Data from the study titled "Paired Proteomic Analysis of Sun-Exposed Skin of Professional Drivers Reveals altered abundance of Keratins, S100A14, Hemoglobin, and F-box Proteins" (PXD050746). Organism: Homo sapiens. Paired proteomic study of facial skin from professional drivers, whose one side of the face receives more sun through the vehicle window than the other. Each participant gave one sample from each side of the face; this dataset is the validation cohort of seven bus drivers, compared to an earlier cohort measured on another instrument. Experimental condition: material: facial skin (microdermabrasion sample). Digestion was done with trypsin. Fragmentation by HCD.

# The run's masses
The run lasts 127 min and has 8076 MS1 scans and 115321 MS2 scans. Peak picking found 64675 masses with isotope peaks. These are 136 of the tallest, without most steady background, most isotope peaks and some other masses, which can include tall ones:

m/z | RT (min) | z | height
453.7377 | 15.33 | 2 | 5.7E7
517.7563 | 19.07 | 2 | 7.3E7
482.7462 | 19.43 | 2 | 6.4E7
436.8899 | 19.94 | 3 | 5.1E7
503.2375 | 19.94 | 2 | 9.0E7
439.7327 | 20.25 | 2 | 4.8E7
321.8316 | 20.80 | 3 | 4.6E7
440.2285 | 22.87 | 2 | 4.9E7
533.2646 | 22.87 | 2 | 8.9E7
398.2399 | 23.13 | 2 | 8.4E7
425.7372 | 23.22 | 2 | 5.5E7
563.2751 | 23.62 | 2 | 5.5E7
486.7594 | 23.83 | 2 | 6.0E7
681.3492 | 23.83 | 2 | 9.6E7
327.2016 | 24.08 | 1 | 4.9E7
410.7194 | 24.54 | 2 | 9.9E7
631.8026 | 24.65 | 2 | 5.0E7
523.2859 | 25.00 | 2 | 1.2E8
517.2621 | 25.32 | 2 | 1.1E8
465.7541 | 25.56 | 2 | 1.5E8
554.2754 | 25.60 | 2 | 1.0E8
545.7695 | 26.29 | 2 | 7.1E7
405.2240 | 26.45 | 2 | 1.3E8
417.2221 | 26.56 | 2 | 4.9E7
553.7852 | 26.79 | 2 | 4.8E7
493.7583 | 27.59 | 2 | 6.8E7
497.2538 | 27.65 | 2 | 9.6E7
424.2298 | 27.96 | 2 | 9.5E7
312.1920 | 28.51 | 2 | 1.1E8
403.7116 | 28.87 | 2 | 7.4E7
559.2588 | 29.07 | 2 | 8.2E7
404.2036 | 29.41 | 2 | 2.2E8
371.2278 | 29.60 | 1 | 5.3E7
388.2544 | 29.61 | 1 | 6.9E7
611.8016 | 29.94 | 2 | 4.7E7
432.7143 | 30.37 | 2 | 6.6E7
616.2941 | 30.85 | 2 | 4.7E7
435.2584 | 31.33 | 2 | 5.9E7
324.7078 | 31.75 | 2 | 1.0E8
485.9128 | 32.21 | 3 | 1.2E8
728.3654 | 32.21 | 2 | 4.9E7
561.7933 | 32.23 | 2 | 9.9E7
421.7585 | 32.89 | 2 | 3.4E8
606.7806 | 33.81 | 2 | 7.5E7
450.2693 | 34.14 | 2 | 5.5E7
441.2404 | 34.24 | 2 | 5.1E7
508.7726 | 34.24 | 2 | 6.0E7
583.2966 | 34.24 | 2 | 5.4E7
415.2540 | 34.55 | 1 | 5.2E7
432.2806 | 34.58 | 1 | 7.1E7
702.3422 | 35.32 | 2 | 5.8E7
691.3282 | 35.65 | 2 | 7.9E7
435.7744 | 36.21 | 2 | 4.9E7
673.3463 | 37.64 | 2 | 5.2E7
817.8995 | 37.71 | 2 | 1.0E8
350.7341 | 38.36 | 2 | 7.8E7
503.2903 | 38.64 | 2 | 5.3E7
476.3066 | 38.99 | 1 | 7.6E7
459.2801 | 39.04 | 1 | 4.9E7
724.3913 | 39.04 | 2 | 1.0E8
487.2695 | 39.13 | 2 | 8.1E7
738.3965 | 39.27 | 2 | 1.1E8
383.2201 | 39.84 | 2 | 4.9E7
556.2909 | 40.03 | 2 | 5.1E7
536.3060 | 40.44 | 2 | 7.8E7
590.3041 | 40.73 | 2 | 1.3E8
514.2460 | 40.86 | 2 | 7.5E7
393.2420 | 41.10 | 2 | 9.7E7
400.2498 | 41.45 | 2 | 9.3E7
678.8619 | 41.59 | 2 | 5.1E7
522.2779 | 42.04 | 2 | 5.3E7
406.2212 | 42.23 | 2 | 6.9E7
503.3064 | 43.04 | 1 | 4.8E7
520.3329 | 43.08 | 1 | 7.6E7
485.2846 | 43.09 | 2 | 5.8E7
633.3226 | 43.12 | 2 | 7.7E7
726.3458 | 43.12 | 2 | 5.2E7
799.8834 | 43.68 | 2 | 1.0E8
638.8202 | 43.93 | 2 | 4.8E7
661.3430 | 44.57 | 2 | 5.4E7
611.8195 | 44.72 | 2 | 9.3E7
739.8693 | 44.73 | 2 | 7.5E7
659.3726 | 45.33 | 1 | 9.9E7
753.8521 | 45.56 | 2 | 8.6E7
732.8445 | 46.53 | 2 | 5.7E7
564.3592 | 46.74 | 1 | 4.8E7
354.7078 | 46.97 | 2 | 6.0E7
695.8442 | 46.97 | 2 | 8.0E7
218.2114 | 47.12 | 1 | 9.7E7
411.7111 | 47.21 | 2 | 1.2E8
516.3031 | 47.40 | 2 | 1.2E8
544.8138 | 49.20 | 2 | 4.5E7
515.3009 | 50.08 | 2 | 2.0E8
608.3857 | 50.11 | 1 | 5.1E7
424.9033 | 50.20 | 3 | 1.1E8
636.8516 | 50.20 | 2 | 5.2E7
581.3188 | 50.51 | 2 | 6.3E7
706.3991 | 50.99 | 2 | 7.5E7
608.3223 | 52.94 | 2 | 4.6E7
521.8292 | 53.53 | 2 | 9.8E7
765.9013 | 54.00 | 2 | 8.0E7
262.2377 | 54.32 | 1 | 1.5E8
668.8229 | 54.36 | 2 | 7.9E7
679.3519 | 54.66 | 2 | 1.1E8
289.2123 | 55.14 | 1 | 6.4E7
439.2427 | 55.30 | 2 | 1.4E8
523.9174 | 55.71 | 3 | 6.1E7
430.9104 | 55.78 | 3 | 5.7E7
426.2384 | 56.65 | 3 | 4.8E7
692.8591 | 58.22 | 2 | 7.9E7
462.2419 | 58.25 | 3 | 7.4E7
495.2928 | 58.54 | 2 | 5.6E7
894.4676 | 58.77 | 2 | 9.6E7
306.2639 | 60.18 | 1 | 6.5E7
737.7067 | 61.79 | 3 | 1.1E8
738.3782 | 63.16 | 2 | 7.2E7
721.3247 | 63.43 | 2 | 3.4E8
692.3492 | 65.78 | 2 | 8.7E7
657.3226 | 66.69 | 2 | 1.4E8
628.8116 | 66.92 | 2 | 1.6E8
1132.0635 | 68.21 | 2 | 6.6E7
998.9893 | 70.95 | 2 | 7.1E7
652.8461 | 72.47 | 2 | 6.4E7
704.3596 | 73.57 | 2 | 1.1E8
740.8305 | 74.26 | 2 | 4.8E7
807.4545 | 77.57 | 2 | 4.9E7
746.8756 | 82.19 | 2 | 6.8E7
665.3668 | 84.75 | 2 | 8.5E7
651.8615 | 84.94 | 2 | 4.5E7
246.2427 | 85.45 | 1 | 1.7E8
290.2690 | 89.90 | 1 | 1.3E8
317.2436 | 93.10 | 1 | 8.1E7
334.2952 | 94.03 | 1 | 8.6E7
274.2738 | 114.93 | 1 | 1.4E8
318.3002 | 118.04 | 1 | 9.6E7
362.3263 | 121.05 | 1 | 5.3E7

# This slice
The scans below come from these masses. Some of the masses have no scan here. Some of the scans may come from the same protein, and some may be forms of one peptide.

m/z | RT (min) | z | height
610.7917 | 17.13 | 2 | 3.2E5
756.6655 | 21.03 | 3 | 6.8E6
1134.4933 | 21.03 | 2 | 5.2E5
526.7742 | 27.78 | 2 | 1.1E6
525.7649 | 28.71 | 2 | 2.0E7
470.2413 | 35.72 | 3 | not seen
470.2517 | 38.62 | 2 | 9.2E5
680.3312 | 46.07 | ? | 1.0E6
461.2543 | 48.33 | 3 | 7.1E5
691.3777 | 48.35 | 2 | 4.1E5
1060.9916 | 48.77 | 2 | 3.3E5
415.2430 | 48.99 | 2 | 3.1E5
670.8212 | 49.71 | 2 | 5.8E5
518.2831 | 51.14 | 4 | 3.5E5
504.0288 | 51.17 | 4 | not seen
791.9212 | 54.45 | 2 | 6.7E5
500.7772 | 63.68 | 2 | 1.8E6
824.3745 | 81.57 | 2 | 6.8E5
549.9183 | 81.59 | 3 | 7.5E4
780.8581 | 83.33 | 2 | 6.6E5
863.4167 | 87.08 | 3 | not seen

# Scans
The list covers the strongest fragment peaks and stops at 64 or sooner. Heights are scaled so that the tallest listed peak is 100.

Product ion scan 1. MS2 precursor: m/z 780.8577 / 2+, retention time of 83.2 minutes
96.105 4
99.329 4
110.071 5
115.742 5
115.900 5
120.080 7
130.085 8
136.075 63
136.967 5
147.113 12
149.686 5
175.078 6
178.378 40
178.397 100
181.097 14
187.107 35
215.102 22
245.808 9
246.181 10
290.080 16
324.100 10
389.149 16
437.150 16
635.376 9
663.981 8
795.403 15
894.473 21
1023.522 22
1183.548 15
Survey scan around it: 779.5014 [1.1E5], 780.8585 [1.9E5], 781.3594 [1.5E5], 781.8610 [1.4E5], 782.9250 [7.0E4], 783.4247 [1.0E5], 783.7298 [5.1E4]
Best hit: DVYC[Carbamidomethyl]EVC[Carbamidomethyl]EFLVK
How sure: 0.99
Source protein: Prosaposin (PSAP, P07602)
Assignments: 136.075 -> immonium Y, 187.107 -> a_2, 1023.522 -> y_8, 215.102 -> b_2, 894.473 -> y_7, 389.149 -> int C[Carbamidomethyl]EV, 437.150 -> int C[Carbamidomethyl]EF, 290.080 -> int C[Carbamidomethyl]E, 795.403 -> y_6, 1183.548 -> y_9, 147.113 -> y_1, 324.100 -> int YC[Carbamidomethyl], 246.181 -> y_2, 635.376 -> y_5, 130.085 -> y_1-NH3, 120.080 -> immonium F

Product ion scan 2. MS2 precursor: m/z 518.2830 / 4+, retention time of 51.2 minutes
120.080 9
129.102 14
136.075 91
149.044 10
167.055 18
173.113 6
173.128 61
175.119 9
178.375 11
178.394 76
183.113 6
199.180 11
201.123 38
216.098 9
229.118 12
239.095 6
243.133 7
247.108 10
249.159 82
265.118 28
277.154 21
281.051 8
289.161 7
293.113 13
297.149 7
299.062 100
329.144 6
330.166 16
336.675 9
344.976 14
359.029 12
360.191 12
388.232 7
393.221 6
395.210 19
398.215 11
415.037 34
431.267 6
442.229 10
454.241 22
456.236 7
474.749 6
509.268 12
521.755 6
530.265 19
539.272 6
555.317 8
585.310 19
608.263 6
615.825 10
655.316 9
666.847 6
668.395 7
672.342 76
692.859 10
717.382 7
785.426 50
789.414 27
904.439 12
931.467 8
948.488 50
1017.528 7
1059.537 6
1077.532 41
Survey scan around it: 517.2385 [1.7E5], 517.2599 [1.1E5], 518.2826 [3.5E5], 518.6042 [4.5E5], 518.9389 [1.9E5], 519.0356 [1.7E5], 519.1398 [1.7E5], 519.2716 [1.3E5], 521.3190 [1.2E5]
Best hit: LLEAQIATGGVIDPVHSH[Carbamidomethyl]R
How sure: 0.65
Competing matches: LLEAQIATGGVIDPVH[Carbamidomethyl]SHR (confidence 0.10)
Same sequence; the site is what is uncertain.
Source protein: Plectin (PLEC, Q15149) (or a close relative), if the peptide is right
Assignments for the leading candidate: 948.488 -> b_18²⁺, 789.414 -> y_6, 395.210 -> y_6²⁺, 904.439 -> y_7, 509.268 -> y_8²⁺, 199.180 -> a_2, 615.825 -> y_11²⁺, 692.859 -> y_13-H2O²⁺, 175.119 -> y_1, 555.317 -> b_5, 456.236 -> y_3, 1017.528 -> y_8, 297.149 -> y_4²⁺, 668.395 -> b_6

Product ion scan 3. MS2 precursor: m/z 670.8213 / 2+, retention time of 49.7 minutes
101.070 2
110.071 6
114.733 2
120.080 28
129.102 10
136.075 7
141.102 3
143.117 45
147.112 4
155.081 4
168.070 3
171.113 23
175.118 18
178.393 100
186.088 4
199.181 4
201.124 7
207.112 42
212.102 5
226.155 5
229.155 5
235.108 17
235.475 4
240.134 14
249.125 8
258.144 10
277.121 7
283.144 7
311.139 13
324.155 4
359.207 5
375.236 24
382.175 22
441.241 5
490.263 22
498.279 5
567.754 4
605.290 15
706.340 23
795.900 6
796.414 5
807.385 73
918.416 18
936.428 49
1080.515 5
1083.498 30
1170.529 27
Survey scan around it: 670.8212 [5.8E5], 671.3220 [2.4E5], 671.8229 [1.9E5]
Best hit: GLSFETTDDSLR
How sure: 0.99
Source protein: Heterogeneous nuclear ribonucleoprotein A3 (HNRNPA3, P51991)
Assignments: 807.385 -> y_7, 936.428 -> y_8, 143.117 -> a_2, 207.112 -> int SF-CO, 1083.498 -> y_9, 120.080 -> immonium F, 1170.529 -> y_10, 375.236 -> y_3, 171.113 -> b_2, 706.340 -> y_6, 490.263 -> y_4, 175.118 -> y_1, 918.416 -> y_8-H2O, 235.108 -> int SF, 605.290 -> y_5, 240.134 -> b_3-H2O, 258.144 -> b_3, 249.125 -> int FE-CO, 201.124 -> int LS, 277.121 -> int FE

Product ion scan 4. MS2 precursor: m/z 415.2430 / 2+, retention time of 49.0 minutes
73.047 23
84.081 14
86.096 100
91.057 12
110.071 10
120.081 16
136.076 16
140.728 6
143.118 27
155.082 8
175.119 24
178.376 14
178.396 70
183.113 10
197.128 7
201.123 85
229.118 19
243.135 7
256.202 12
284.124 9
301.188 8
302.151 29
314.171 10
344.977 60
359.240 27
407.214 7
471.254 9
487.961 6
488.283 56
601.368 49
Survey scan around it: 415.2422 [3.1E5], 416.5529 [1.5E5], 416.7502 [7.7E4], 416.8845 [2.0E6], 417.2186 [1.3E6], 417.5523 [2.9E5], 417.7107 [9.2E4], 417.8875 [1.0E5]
Best hit: DLIEAIR
How sure: 0.30
Competing matches: DLLEALR (confidence 0.30)
The I/L forms fit the peaks equally well.
Source protein: Inositol 1,4,5-trisphosphate receptor-interacting protein (ITPRIP, Q8IWB1) (or a close relative), if the peptide is right
Assignments for the leading candidate: 86.096 -> immonium L/I, 201.123 -> a_2, 488.283 -> y_4, 601.368 -> y_5, 359.240 -> y_3, 175.119 -> y_1, 229.118 -> b_2, 314.171 -> int IEA, 301.188 -> y_5²⁺, 243.135 -> int IE

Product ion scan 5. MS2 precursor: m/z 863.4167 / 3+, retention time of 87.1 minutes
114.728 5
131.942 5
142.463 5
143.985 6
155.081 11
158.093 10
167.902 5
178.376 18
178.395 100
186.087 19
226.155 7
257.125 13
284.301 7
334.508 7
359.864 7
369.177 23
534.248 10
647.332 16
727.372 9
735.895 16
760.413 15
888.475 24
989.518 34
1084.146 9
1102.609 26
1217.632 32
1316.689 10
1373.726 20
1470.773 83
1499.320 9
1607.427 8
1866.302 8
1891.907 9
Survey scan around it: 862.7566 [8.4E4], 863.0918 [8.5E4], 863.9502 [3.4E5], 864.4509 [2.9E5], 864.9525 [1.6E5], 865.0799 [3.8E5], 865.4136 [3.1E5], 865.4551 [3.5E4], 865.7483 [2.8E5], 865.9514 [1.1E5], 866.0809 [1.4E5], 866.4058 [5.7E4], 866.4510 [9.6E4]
Best hit: TGDVNVEM[Oxidation]NAAPGVDLTQLLNNMR
How sure: 0.90
Source protein: Keratin, type I cytoskeletal 10 (KRT10, P13645) (or a close relative)
Assignments: 1470.773 -> y_13, 989.518 -> y_8, 1217.632 -> y_10, 1102.609 -> y_9, 888.475 -> y_7, 369.177 -> int PGVD, 1373.726 -> y_12, 186.087 -> int NA, 735.895 -> y_13²⁺, 647.332 -> y_5, 760.413 -> y_6, 257.125 -> int NAA, 155.081 -> int PG, 534.248 -> y_4, 1316.689 -> y_11, 158.093 -> y_1-NH3, 727.372 -> y_13-NH3²⁺

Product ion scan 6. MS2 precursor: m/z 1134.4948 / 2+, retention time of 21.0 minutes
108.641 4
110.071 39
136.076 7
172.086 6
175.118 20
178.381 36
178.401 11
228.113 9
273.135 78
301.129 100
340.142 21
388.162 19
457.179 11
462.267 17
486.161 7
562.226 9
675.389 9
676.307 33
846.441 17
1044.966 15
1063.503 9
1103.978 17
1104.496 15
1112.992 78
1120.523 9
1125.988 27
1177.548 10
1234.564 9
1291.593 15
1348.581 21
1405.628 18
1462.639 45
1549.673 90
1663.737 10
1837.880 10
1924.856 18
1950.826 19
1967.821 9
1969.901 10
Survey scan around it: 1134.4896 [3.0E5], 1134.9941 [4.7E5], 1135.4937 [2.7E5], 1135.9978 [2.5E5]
Best hit: HYSSSRSGGGGGGGGC[Carbamidomethyl]GGGGGVSSLR via the M+1 peak
How sure: 0.90
Source protein: Keratin, type I cytoskeletal 10 (KRT10, P13645) (or a close relative)
Assignments: 301.129 -> b_2, 1549.673 -> y_20, 273.135 -> a_2, 1462.639 -> y_19, 110.071 -> immonium H, 1348.581 -> y_17, 175.118 -> y_1, 388.162 -> b_3, 1405.628 -> y_18, 846.441 -> y_10, 462.267 -> y_4, 1291.593 -> y_16, 457.179 -> b_4-H2O, 1177.548 -> y_14, 1120.523 -> y_13, 562.226 -> b_5, 1234.564 -> y_15, 1063.503 -> y_12, 675.389 -> y_7, 136.076 -> immonium Y

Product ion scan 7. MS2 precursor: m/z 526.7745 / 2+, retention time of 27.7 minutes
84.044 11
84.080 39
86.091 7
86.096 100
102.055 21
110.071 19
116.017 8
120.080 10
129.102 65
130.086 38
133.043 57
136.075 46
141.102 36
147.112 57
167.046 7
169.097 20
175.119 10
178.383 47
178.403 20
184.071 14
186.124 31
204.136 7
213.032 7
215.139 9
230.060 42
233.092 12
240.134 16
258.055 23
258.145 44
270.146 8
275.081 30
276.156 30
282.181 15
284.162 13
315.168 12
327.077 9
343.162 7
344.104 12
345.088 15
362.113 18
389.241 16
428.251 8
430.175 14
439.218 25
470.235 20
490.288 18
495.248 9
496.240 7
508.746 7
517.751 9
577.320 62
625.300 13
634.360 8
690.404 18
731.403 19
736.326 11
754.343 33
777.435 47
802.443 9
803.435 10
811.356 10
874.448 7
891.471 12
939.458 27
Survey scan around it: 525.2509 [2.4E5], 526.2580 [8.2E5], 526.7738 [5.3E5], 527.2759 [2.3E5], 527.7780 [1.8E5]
Best hit: IK[Carbamidomethyl]EWYEK
How sure: 0.65
Competing matches: [Carbamidomethyl]-IKEWYEK (confidence 0.05)
Same sequence; the site is what is uncertain.
Source protein: Keratin, type I cytoskeletal 10 (KRT10, P13645) (or a close relative), if the peptide is right
Assignments for the leading candidate: 86.096 -> immonium L/I, 129.102 -> y_1-H2O, 147.112 -> y_1, 136.075 -> immonium Y, 258.145 -> y_2-H2O, 84.080 -> immonium K-NH3, 130.086 -> y_1-NH3, 754.343 -> y_5, 276.156 -> y_2, 939.458 -> y_6, 439.218 -> y_3, 102.055 -> immonium E, 470.235 -> y_6²⁺, 282.181 -> b_2-NH3, 625.300 -> y_4, 736.326 -> y_5-H2O, 84.044 -> immonium E-H2O, 428.251 -> b_3

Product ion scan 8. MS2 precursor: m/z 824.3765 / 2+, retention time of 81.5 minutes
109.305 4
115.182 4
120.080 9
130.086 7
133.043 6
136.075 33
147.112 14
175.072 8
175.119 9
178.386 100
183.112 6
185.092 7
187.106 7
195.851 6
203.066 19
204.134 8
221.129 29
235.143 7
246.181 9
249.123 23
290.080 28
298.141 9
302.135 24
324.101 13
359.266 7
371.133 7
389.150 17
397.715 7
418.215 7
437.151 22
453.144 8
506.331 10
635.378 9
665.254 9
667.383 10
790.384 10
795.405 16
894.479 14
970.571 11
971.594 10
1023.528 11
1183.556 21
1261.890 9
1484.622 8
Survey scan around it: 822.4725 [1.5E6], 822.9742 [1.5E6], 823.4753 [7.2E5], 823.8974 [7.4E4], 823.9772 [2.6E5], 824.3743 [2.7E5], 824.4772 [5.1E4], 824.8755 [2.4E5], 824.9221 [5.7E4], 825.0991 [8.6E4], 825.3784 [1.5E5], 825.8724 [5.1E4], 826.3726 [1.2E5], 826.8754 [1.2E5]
Relative to scan 1, the neutral mass is about 87.04 Da heavier. Recurring here: scan 1's y_1, y_2, y_5, y_6, y_7, y_8 and y_9. Moved by the same mass: that scan's b_2 to 302.135 (b_3 here).
Best hit: SDVYC[Carbamidomethyl]EVC[Carbamidomethyl]EFLVK
How sure: 0.99
Source protein: Prosaposin (PSAP, P07602)
Assignments: 136.075 -> immonium Y, 302.135 -> b_3, 437.151 -> int C[Carbamidomethyl]EF, 1183.556 -> y_9, 203.066 -> b_2, 389.150 -> int C[Carbamidomethyl]EV, 795.405 -> y_6, 147.112 -> y_1, 894.479 -> y_7, 1023.528 -> y_8, 506.331 -> y_4, 246.181 -> y_2, 120.080 -> immonium F, 635.378 -> y_5, 453.144 -> int YC[Carbamidomethyl]E, 175.072 -> a_2, 359.266 -> y_3, 130.086 -> y_1-NH3, 133.043 -> immonium C(cam)

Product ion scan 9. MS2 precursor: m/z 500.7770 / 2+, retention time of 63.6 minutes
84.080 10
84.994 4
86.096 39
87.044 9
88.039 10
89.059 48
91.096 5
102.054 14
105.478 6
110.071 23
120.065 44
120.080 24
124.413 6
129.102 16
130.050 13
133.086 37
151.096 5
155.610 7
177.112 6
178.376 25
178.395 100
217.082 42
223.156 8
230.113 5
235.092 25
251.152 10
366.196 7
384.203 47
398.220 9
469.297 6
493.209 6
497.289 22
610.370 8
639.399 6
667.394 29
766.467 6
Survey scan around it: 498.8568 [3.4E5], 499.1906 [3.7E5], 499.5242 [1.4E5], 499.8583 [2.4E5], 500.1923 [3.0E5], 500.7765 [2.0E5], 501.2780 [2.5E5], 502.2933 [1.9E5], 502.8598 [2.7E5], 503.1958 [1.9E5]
Best hit: VFHLLGVDT
How sure: 0.99
Source protein: Purine nucleoside phosphorylase (PNP, P00491)
Assignments: 384.203 -> b_3, 120.065 -> y_1, 217.082 -> y_2-H2O, 86.096 -> immonium L/I, 667.394 -> b_6, 235.092 -> y_2, 120.080 -> immonium F, 110.071 -> immonium H, 497.289 -> b_4, 102.054 -> y_1-H2O, 251.152 -> int HL, 88.039 -> immonium D, 398.220 -> int FHL, 223.156 -> int HL-CO, 610.370 -> b_5, 366.196 -> b_3-H2O, 639.399 -> a_6, 766.467 -> b_7

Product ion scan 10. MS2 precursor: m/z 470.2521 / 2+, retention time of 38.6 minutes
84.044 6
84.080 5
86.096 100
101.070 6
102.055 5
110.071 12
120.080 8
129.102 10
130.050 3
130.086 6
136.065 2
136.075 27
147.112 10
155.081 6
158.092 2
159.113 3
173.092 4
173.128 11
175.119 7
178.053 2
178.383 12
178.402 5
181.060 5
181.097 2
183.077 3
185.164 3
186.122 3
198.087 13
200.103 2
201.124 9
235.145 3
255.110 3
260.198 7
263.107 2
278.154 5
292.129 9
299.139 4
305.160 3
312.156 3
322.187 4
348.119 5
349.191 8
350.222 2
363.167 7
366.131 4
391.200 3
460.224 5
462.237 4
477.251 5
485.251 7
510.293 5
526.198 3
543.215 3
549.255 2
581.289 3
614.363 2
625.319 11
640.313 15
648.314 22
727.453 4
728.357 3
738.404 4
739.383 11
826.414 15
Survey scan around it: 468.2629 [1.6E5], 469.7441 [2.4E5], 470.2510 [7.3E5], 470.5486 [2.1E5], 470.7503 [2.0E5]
Best hit: LSVYQAMK
How sure: 0.99
Source protein: Plectin (PLEC, Q15149)
Assignments: 86.096 -> immonium L/I, 136.075 -> immonium Y, 826.414 -> y_7, 640.313 -> y_5, 173.128 -> a_2, 739.383 -> y_6, 129.102 -> y_1-H2O, 147.112 -> y_1, 201.124 -> b_2, 292.129 -> int YQ, 349.191 -> y_3, 363.167 -> int YQA, 101.070 -> immonium Q, 130.086 -> y_1-NH3, 84.044 -> immonium Q-NH3, 84.080 -> immonium K-NH3, 477.251 -> y_4, 278.154 -> y_2, 460.224 -> y_4-NH3, 462.237 -> int VYQA, 391.200 -> int VYQ, 200.103 -> int QA

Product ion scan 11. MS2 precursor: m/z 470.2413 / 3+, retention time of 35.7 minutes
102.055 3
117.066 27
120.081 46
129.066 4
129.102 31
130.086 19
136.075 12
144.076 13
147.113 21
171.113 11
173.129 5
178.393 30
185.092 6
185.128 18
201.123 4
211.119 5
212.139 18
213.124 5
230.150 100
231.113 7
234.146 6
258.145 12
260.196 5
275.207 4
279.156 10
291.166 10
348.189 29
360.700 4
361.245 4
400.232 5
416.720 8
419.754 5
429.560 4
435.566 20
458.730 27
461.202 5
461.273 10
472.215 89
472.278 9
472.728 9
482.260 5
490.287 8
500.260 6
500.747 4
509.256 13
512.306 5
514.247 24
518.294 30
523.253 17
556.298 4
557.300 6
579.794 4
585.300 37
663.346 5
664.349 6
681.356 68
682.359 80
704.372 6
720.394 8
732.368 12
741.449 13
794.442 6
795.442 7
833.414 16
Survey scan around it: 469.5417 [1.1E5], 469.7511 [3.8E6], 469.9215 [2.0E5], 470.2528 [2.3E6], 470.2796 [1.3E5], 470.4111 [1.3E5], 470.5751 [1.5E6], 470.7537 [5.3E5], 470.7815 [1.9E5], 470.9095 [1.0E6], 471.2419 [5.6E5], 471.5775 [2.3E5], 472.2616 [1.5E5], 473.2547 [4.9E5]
Best hit: no reliable match

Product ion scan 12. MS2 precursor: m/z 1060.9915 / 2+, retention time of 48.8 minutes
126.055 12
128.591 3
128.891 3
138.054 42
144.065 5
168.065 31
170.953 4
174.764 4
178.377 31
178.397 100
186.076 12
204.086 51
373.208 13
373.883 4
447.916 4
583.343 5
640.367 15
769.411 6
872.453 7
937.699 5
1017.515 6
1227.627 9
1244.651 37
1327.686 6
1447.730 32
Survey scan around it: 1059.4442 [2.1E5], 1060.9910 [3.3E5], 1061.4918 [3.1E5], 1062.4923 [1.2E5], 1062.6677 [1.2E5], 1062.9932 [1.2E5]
Best hit: NLTFEGPLPEK plus an N-glycan near 876 Da; its composition is open
How sure: 0.90
Source protein: Sialate O-acetylesterase (SIAE, Q9HAT2)
Assignments: 204.086 -> HexNAc, 138.054 -> HexNAc fragment, 1244.651 -> Y0, 1447.730 -> Y1, 168.065 -> HexNAc-2H2O, 640.367 -> y_6, 373.208 -> y_3, 186.076 -> HexNAc-H2O, 872.453 -> b_8, 1017.515 -> y_9, 769.411 -> y_7, 583.343 -> y_5, 144.065 -> HexNAc fragment

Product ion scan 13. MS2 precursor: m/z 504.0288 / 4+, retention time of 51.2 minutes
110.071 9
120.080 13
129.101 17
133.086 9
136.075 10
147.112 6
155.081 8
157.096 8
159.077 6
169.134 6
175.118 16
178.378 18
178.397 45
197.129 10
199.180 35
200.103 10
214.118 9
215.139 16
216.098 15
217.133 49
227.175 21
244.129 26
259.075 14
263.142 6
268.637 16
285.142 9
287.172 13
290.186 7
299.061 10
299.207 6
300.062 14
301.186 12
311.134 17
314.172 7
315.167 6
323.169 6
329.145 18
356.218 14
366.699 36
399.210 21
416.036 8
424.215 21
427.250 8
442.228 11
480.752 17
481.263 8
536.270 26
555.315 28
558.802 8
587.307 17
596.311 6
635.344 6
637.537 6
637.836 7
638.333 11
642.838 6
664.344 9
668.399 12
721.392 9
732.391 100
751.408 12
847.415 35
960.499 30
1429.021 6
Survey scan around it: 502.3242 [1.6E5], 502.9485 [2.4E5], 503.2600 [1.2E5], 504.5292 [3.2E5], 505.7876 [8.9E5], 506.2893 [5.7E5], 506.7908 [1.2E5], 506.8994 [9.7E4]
Best hit: LLEAQIATGGVIDPVHSHR
How sure: 0.99
Source protein: Plectin (PLEC, Q15149) (or a close relative)
Assignments: 732.391 -> y_6, 366.699 -> y_6²⁺, 199.180 -> a_2, 847.415 -> y_7, 960.499 -> y_8, 555.315 -> b_5, 536.270 -> y_4, 227.175 -> b_2, 424.215 -> y_7²⁺, 399.210 -> y_3, 329.145 -> int EAQ, 311.134 -> int EAQ-H2O, 587.307 -> y_11²⁺, 480.752 -> y_8²⁺, 129.101 -> int GV-CO, 268.637 -> y_4²⁺, 175.118 -> y_1, 216.098 -> int TGG, 356.218 -> b_3, 668.399 -> b_6, 442.228 -> int LEAQ, 197.129 -> int PV, 200.103 -> int AQ, 214.118 -> int GGV, 721.392 -> y_14-NH3²⁺, 664.344 -> y_13-H2O²⁺, 110.071 -> immonium H, 157.096 -> int GV, 427.250 -> b_4, 558.802 -> y_10²⁺, 637.836 -> y_12²⁺, 314.172 -> int LEA, 159.077 -> int TG, 635.344 -> y_5, 315.167 -> int TGGV, 169.134 -> int PV-CO, 596.311 -> y_17³⁺

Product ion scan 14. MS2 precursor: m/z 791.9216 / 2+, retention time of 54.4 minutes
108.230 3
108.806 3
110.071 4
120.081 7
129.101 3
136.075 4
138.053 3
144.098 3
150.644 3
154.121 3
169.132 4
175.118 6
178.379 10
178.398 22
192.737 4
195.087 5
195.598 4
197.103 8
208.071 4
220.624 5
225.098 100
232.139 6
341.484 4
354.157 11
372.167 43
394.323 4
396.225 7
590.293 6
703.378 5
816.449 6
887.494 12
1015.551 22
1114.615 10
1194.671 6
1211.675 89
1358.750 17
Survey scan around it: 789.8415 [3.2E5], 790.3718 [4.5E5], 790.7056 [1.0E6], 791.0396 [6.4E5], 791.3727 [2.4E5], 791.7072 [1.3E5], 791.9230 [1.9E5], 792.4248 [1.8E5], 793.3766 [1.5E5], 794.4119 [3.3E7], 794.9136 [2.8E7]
Best hit: SHFPVGAALLTQEGR
How sure: 0.99
Source protein: Cytidine deaminase (CDA, P32320)
Assignments: 225.098 -> b_2, 1211.675 -> y_12, 372.167 -> b_3, 1015.551 -> y_10, 1358.750 -> y_13, 887.494 -> y_8, 354.157 -> b_3-H2O, 1114.615 -> y_11, 197.103 -> a_2, 120.081 -> immonium F, 396.225 -> int PVGAA, 1194.671 -> y_12-NH3, 232.139 -> y_2, 590.293 -> y_5, 175.118 -> y_1, 816.449 -> y_7, 703.378 -> y_6, 110.071 -> immonium H

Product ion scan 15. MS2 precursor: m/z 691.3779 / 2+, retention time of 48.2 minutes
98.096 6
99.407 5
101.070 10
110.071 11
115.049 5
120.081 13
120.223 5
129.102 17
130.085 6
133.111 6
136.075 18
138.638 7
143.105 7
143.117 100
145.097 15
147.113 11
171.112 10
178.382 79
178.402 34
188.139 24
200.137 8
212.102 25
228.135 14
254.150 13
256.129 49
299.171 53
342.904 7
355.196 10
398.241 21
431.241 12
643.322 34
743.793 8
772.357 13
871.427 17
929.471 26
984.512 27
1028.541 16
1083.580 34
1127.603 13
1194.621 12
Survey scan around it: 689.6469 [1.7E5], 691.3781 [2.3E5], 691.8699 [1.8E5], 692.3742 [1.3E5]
Best hit: [Carbamidomethyl]-IQVLVEPDHFK
How sure: 0.85
Source protein: Galectin-3 (LGALS3, P17931)
Assignments: 143.117 -> a_1, 299.171 -> b_2, 643.322 -> y_5, 1083.580 -> y_9, 984.512 -> y_8, 398.241 -> b_3, 871.427 -> y_7, 129.102 -> y_1-H2O, 228.135 -> int QV, 120.081 -> immonium F, 772.357 -> y_6, 1194.621 -> y_10-NH3, 431.241 -> y_3, 110.071 -> immonium H, 147.113 -> y_1, 171.112 -> b_1, 101.070 -> immonium Q, 200.137 -> int QV-CO, 130.085 -> y_1-NH3

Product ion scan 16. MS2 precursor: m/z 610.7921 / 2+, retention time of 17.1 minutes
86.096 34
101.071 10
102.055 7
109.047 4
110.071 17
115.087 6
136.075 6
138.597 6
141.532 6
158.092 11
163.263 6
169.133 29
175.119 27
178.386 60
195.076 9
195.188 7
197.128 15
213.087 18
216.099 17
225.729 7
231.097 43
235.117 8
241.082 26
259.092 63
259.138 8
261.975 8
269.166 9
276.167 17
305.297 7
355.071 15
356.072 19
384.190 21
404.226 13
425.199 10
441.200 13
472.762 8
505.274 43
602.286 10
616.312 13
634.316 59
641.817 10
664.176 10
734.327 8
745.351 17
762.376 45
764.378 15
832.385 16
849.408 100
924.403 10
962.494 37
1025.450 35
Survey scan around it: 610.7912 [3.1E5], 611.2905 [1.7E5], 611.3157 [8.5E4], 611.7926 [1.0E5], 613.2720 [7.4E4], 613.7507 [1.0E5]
Best hit: EELSQETQTR
How sure: 0.99
Source protein: Envoplakin (EVPL, Q92817)
Assignments: 849.408 -> y_7, 259.092 -> b_2, 634.316 -> y_5, 762.376 -> y_6, 231.097 -> a_2, 505.274 -> y_4, 962.494 -> y_8, 86.096 -> immonium L/I, 175.119 -> y_1, 241.082 -> b_2-H2O, 276.167 -> y_2, 745.351 -> y_6-NH3, 216.099 -> int SQ, 832.385 -> y_7-NH3, 441.200 -> b_4-H2O, 404.226 -> y_3, 616.312 -> y_5-H2O, 158.092 -> y_1-NH3, 101.071 -> immonium Q, 259.138 -> y_2-NH3, 102.055 -> a_1

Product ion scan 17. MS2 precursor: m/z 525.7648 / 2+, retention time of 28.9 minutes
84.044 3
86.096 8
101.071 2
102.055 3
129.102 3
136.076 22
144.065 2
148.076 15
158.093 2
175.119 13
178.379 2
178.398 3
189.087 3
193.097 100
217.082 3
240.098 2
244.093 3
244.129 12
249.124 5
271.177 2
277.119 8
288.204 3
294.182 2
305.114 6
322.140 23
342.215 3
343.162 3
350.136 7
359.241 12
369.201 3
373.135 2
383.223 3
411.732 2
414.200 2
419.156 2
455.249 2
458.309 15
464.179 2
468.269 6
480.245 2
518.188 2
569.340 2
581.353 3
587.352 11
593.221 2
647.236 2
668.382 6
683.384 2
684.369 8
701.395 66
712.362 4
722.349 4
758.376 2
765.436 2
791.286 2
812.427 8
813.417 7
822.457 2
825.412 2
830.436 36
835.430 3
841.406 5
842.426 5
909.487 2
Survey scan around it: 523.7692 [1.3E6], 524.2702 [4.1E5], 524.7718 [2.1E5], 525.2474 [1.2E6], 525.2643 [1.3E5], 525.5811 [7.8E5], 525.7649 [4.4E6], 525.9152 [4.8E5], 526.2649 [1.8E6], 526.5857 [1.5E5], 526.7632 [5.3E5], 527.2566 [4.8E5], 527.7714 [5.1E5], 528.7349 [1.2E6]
Best hit: [Carbamidomethyl]-YENEVALR
How sure: 0.85
Source protein: Keratin, type I cytoskeletal 10 (KRT10, P13645) (or a close relative)
Assignments: 193.097 -> a_1, 701.395 -> y_6, 830.436 -> y_7, 322.140 -> a_2, 136.076 -> immonium Y, 458.309 -> y_4, 175.119 -> y_1, 359.241 -> y_3, 587.352 -> y_5, 812.427 -> y_7-H2O, 684.369 -> y_6-NH3, 86.096 -> immonium L/I, 350.136 -> b_2, 813.417 -> y_7-NH3, 102.055 -> immonium E, 84.044 -> immonium E-H2O, 244.093 -> int EN, 288.204 -> y_2, 342.215 -> y_3-NH3, 343.162 -> int NEV, 569.340 -> y_5-H2O, 271.177 -> y_2-NH3, 294.182 -> y_5²⁺, 593.221 -> b_4, 414.200 -> int NEVA, 158.093 -> y_1-NH3, 683.384 -> y_6-H2O, 373.135 -> int ENE, 464.179 -> b_3

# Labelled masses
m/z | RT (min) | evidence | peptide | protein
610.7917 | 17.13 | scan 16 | EELSQETQTR | EVPL
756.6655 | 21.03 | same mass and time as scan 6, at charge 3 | HYSSSRSGGGGGGGGC[Carbamidomethyl]GGGGGVSSLR via the M+1 peak | KRT10 (or a close relative)
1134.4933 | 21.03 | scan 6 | HYSSSRSGGGGGGGGC[Carbamidomethyl]GGGGGVSSLR via the M+1 peak | KRT10 (or a close relative)
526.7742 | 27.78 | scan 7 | IK[Carbamidomethyl]EWYEK (uncertain) | KRT10 (or a close relative), if the peptide is right
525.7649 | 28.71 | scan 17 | [Carbamidomethyl]-YENEVALR | KRT10 (or a close relative)
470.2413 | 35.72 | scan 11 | not assigned | -
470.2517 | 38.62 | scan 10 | LSVYQAMK | PLEC
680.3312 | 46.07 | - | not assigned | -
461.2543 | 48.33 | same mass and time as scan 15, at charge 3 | [Carbamidomethyl]-IQVLVEPDHFK | LGALS3
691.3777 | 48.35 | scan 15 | [Carbamidomethyl]-IQVLVEPDHFK | LGALS3
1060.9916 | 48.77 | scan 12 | NLTFEGPLPEK with an N-glycan of about 876 Da, composition not settled | SIAE
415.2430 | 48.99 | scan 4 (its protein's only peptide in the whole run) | DLIEAIR (only a guess) | ITPRIP (or a close relative), if the peptide is right (rests on one peptide)
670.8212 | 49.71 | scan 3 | GLSFETTDDSLR | HNRNPA3
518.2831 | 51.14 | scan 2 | LLEAQIATGGVIDPVHSH[Carbamidomethyl]R (uncertain) | PLEC (or a close relative), if the peptide is right
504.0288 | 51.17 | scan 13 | LLEAQIATGGVIDPVHSHR | PLEC (or a close relative)
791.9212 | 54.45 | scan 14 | SHFPVGAALLTQEGR | CDA
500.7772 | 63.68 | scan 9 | VFHLLGVDT | PNP
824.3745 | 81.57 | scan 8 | SDVYC[Carbamidomethyl]EVC[Carbamidomethyl]EFLVK | PSAP
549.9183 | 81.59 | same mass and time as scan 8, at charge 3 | SDVYC[Carbamidomethyl]EVC[Carbamidomethyl]EFLVK | PSAP
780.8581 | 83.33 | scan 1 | DVYC[Carbamidomethyl]EVC[Carbamidomethyl]EFLVK | PSAP
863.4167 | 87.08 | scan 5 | TGDVNVEM[Oxidation]NAAPGVDLTQLLNNMR | KRT10 (or a close relative)

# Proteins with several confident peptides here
- Scans 1 and 8: 2 peptides of Prosaposin (PSAP, P07602). These scans cover residues 311-323 of its 524 residues.
- Scans 5, 6 and 17: 3 peptides of Keratin, type I cytoskeletal 10 (KRT10, P13645). These scans cover residues 10-35, 238-245 and 299-322 of its 584 residues. Scan 7 may belong here too.
- Scans 10 and 13: 2 peptides of Plectin (PLEC, Q15149). These scans cover residues 2942-2960 and 4084-4091 of its 4684 residues. 1 of the peptides could also come from a close relative. Scan 2 may belong here too.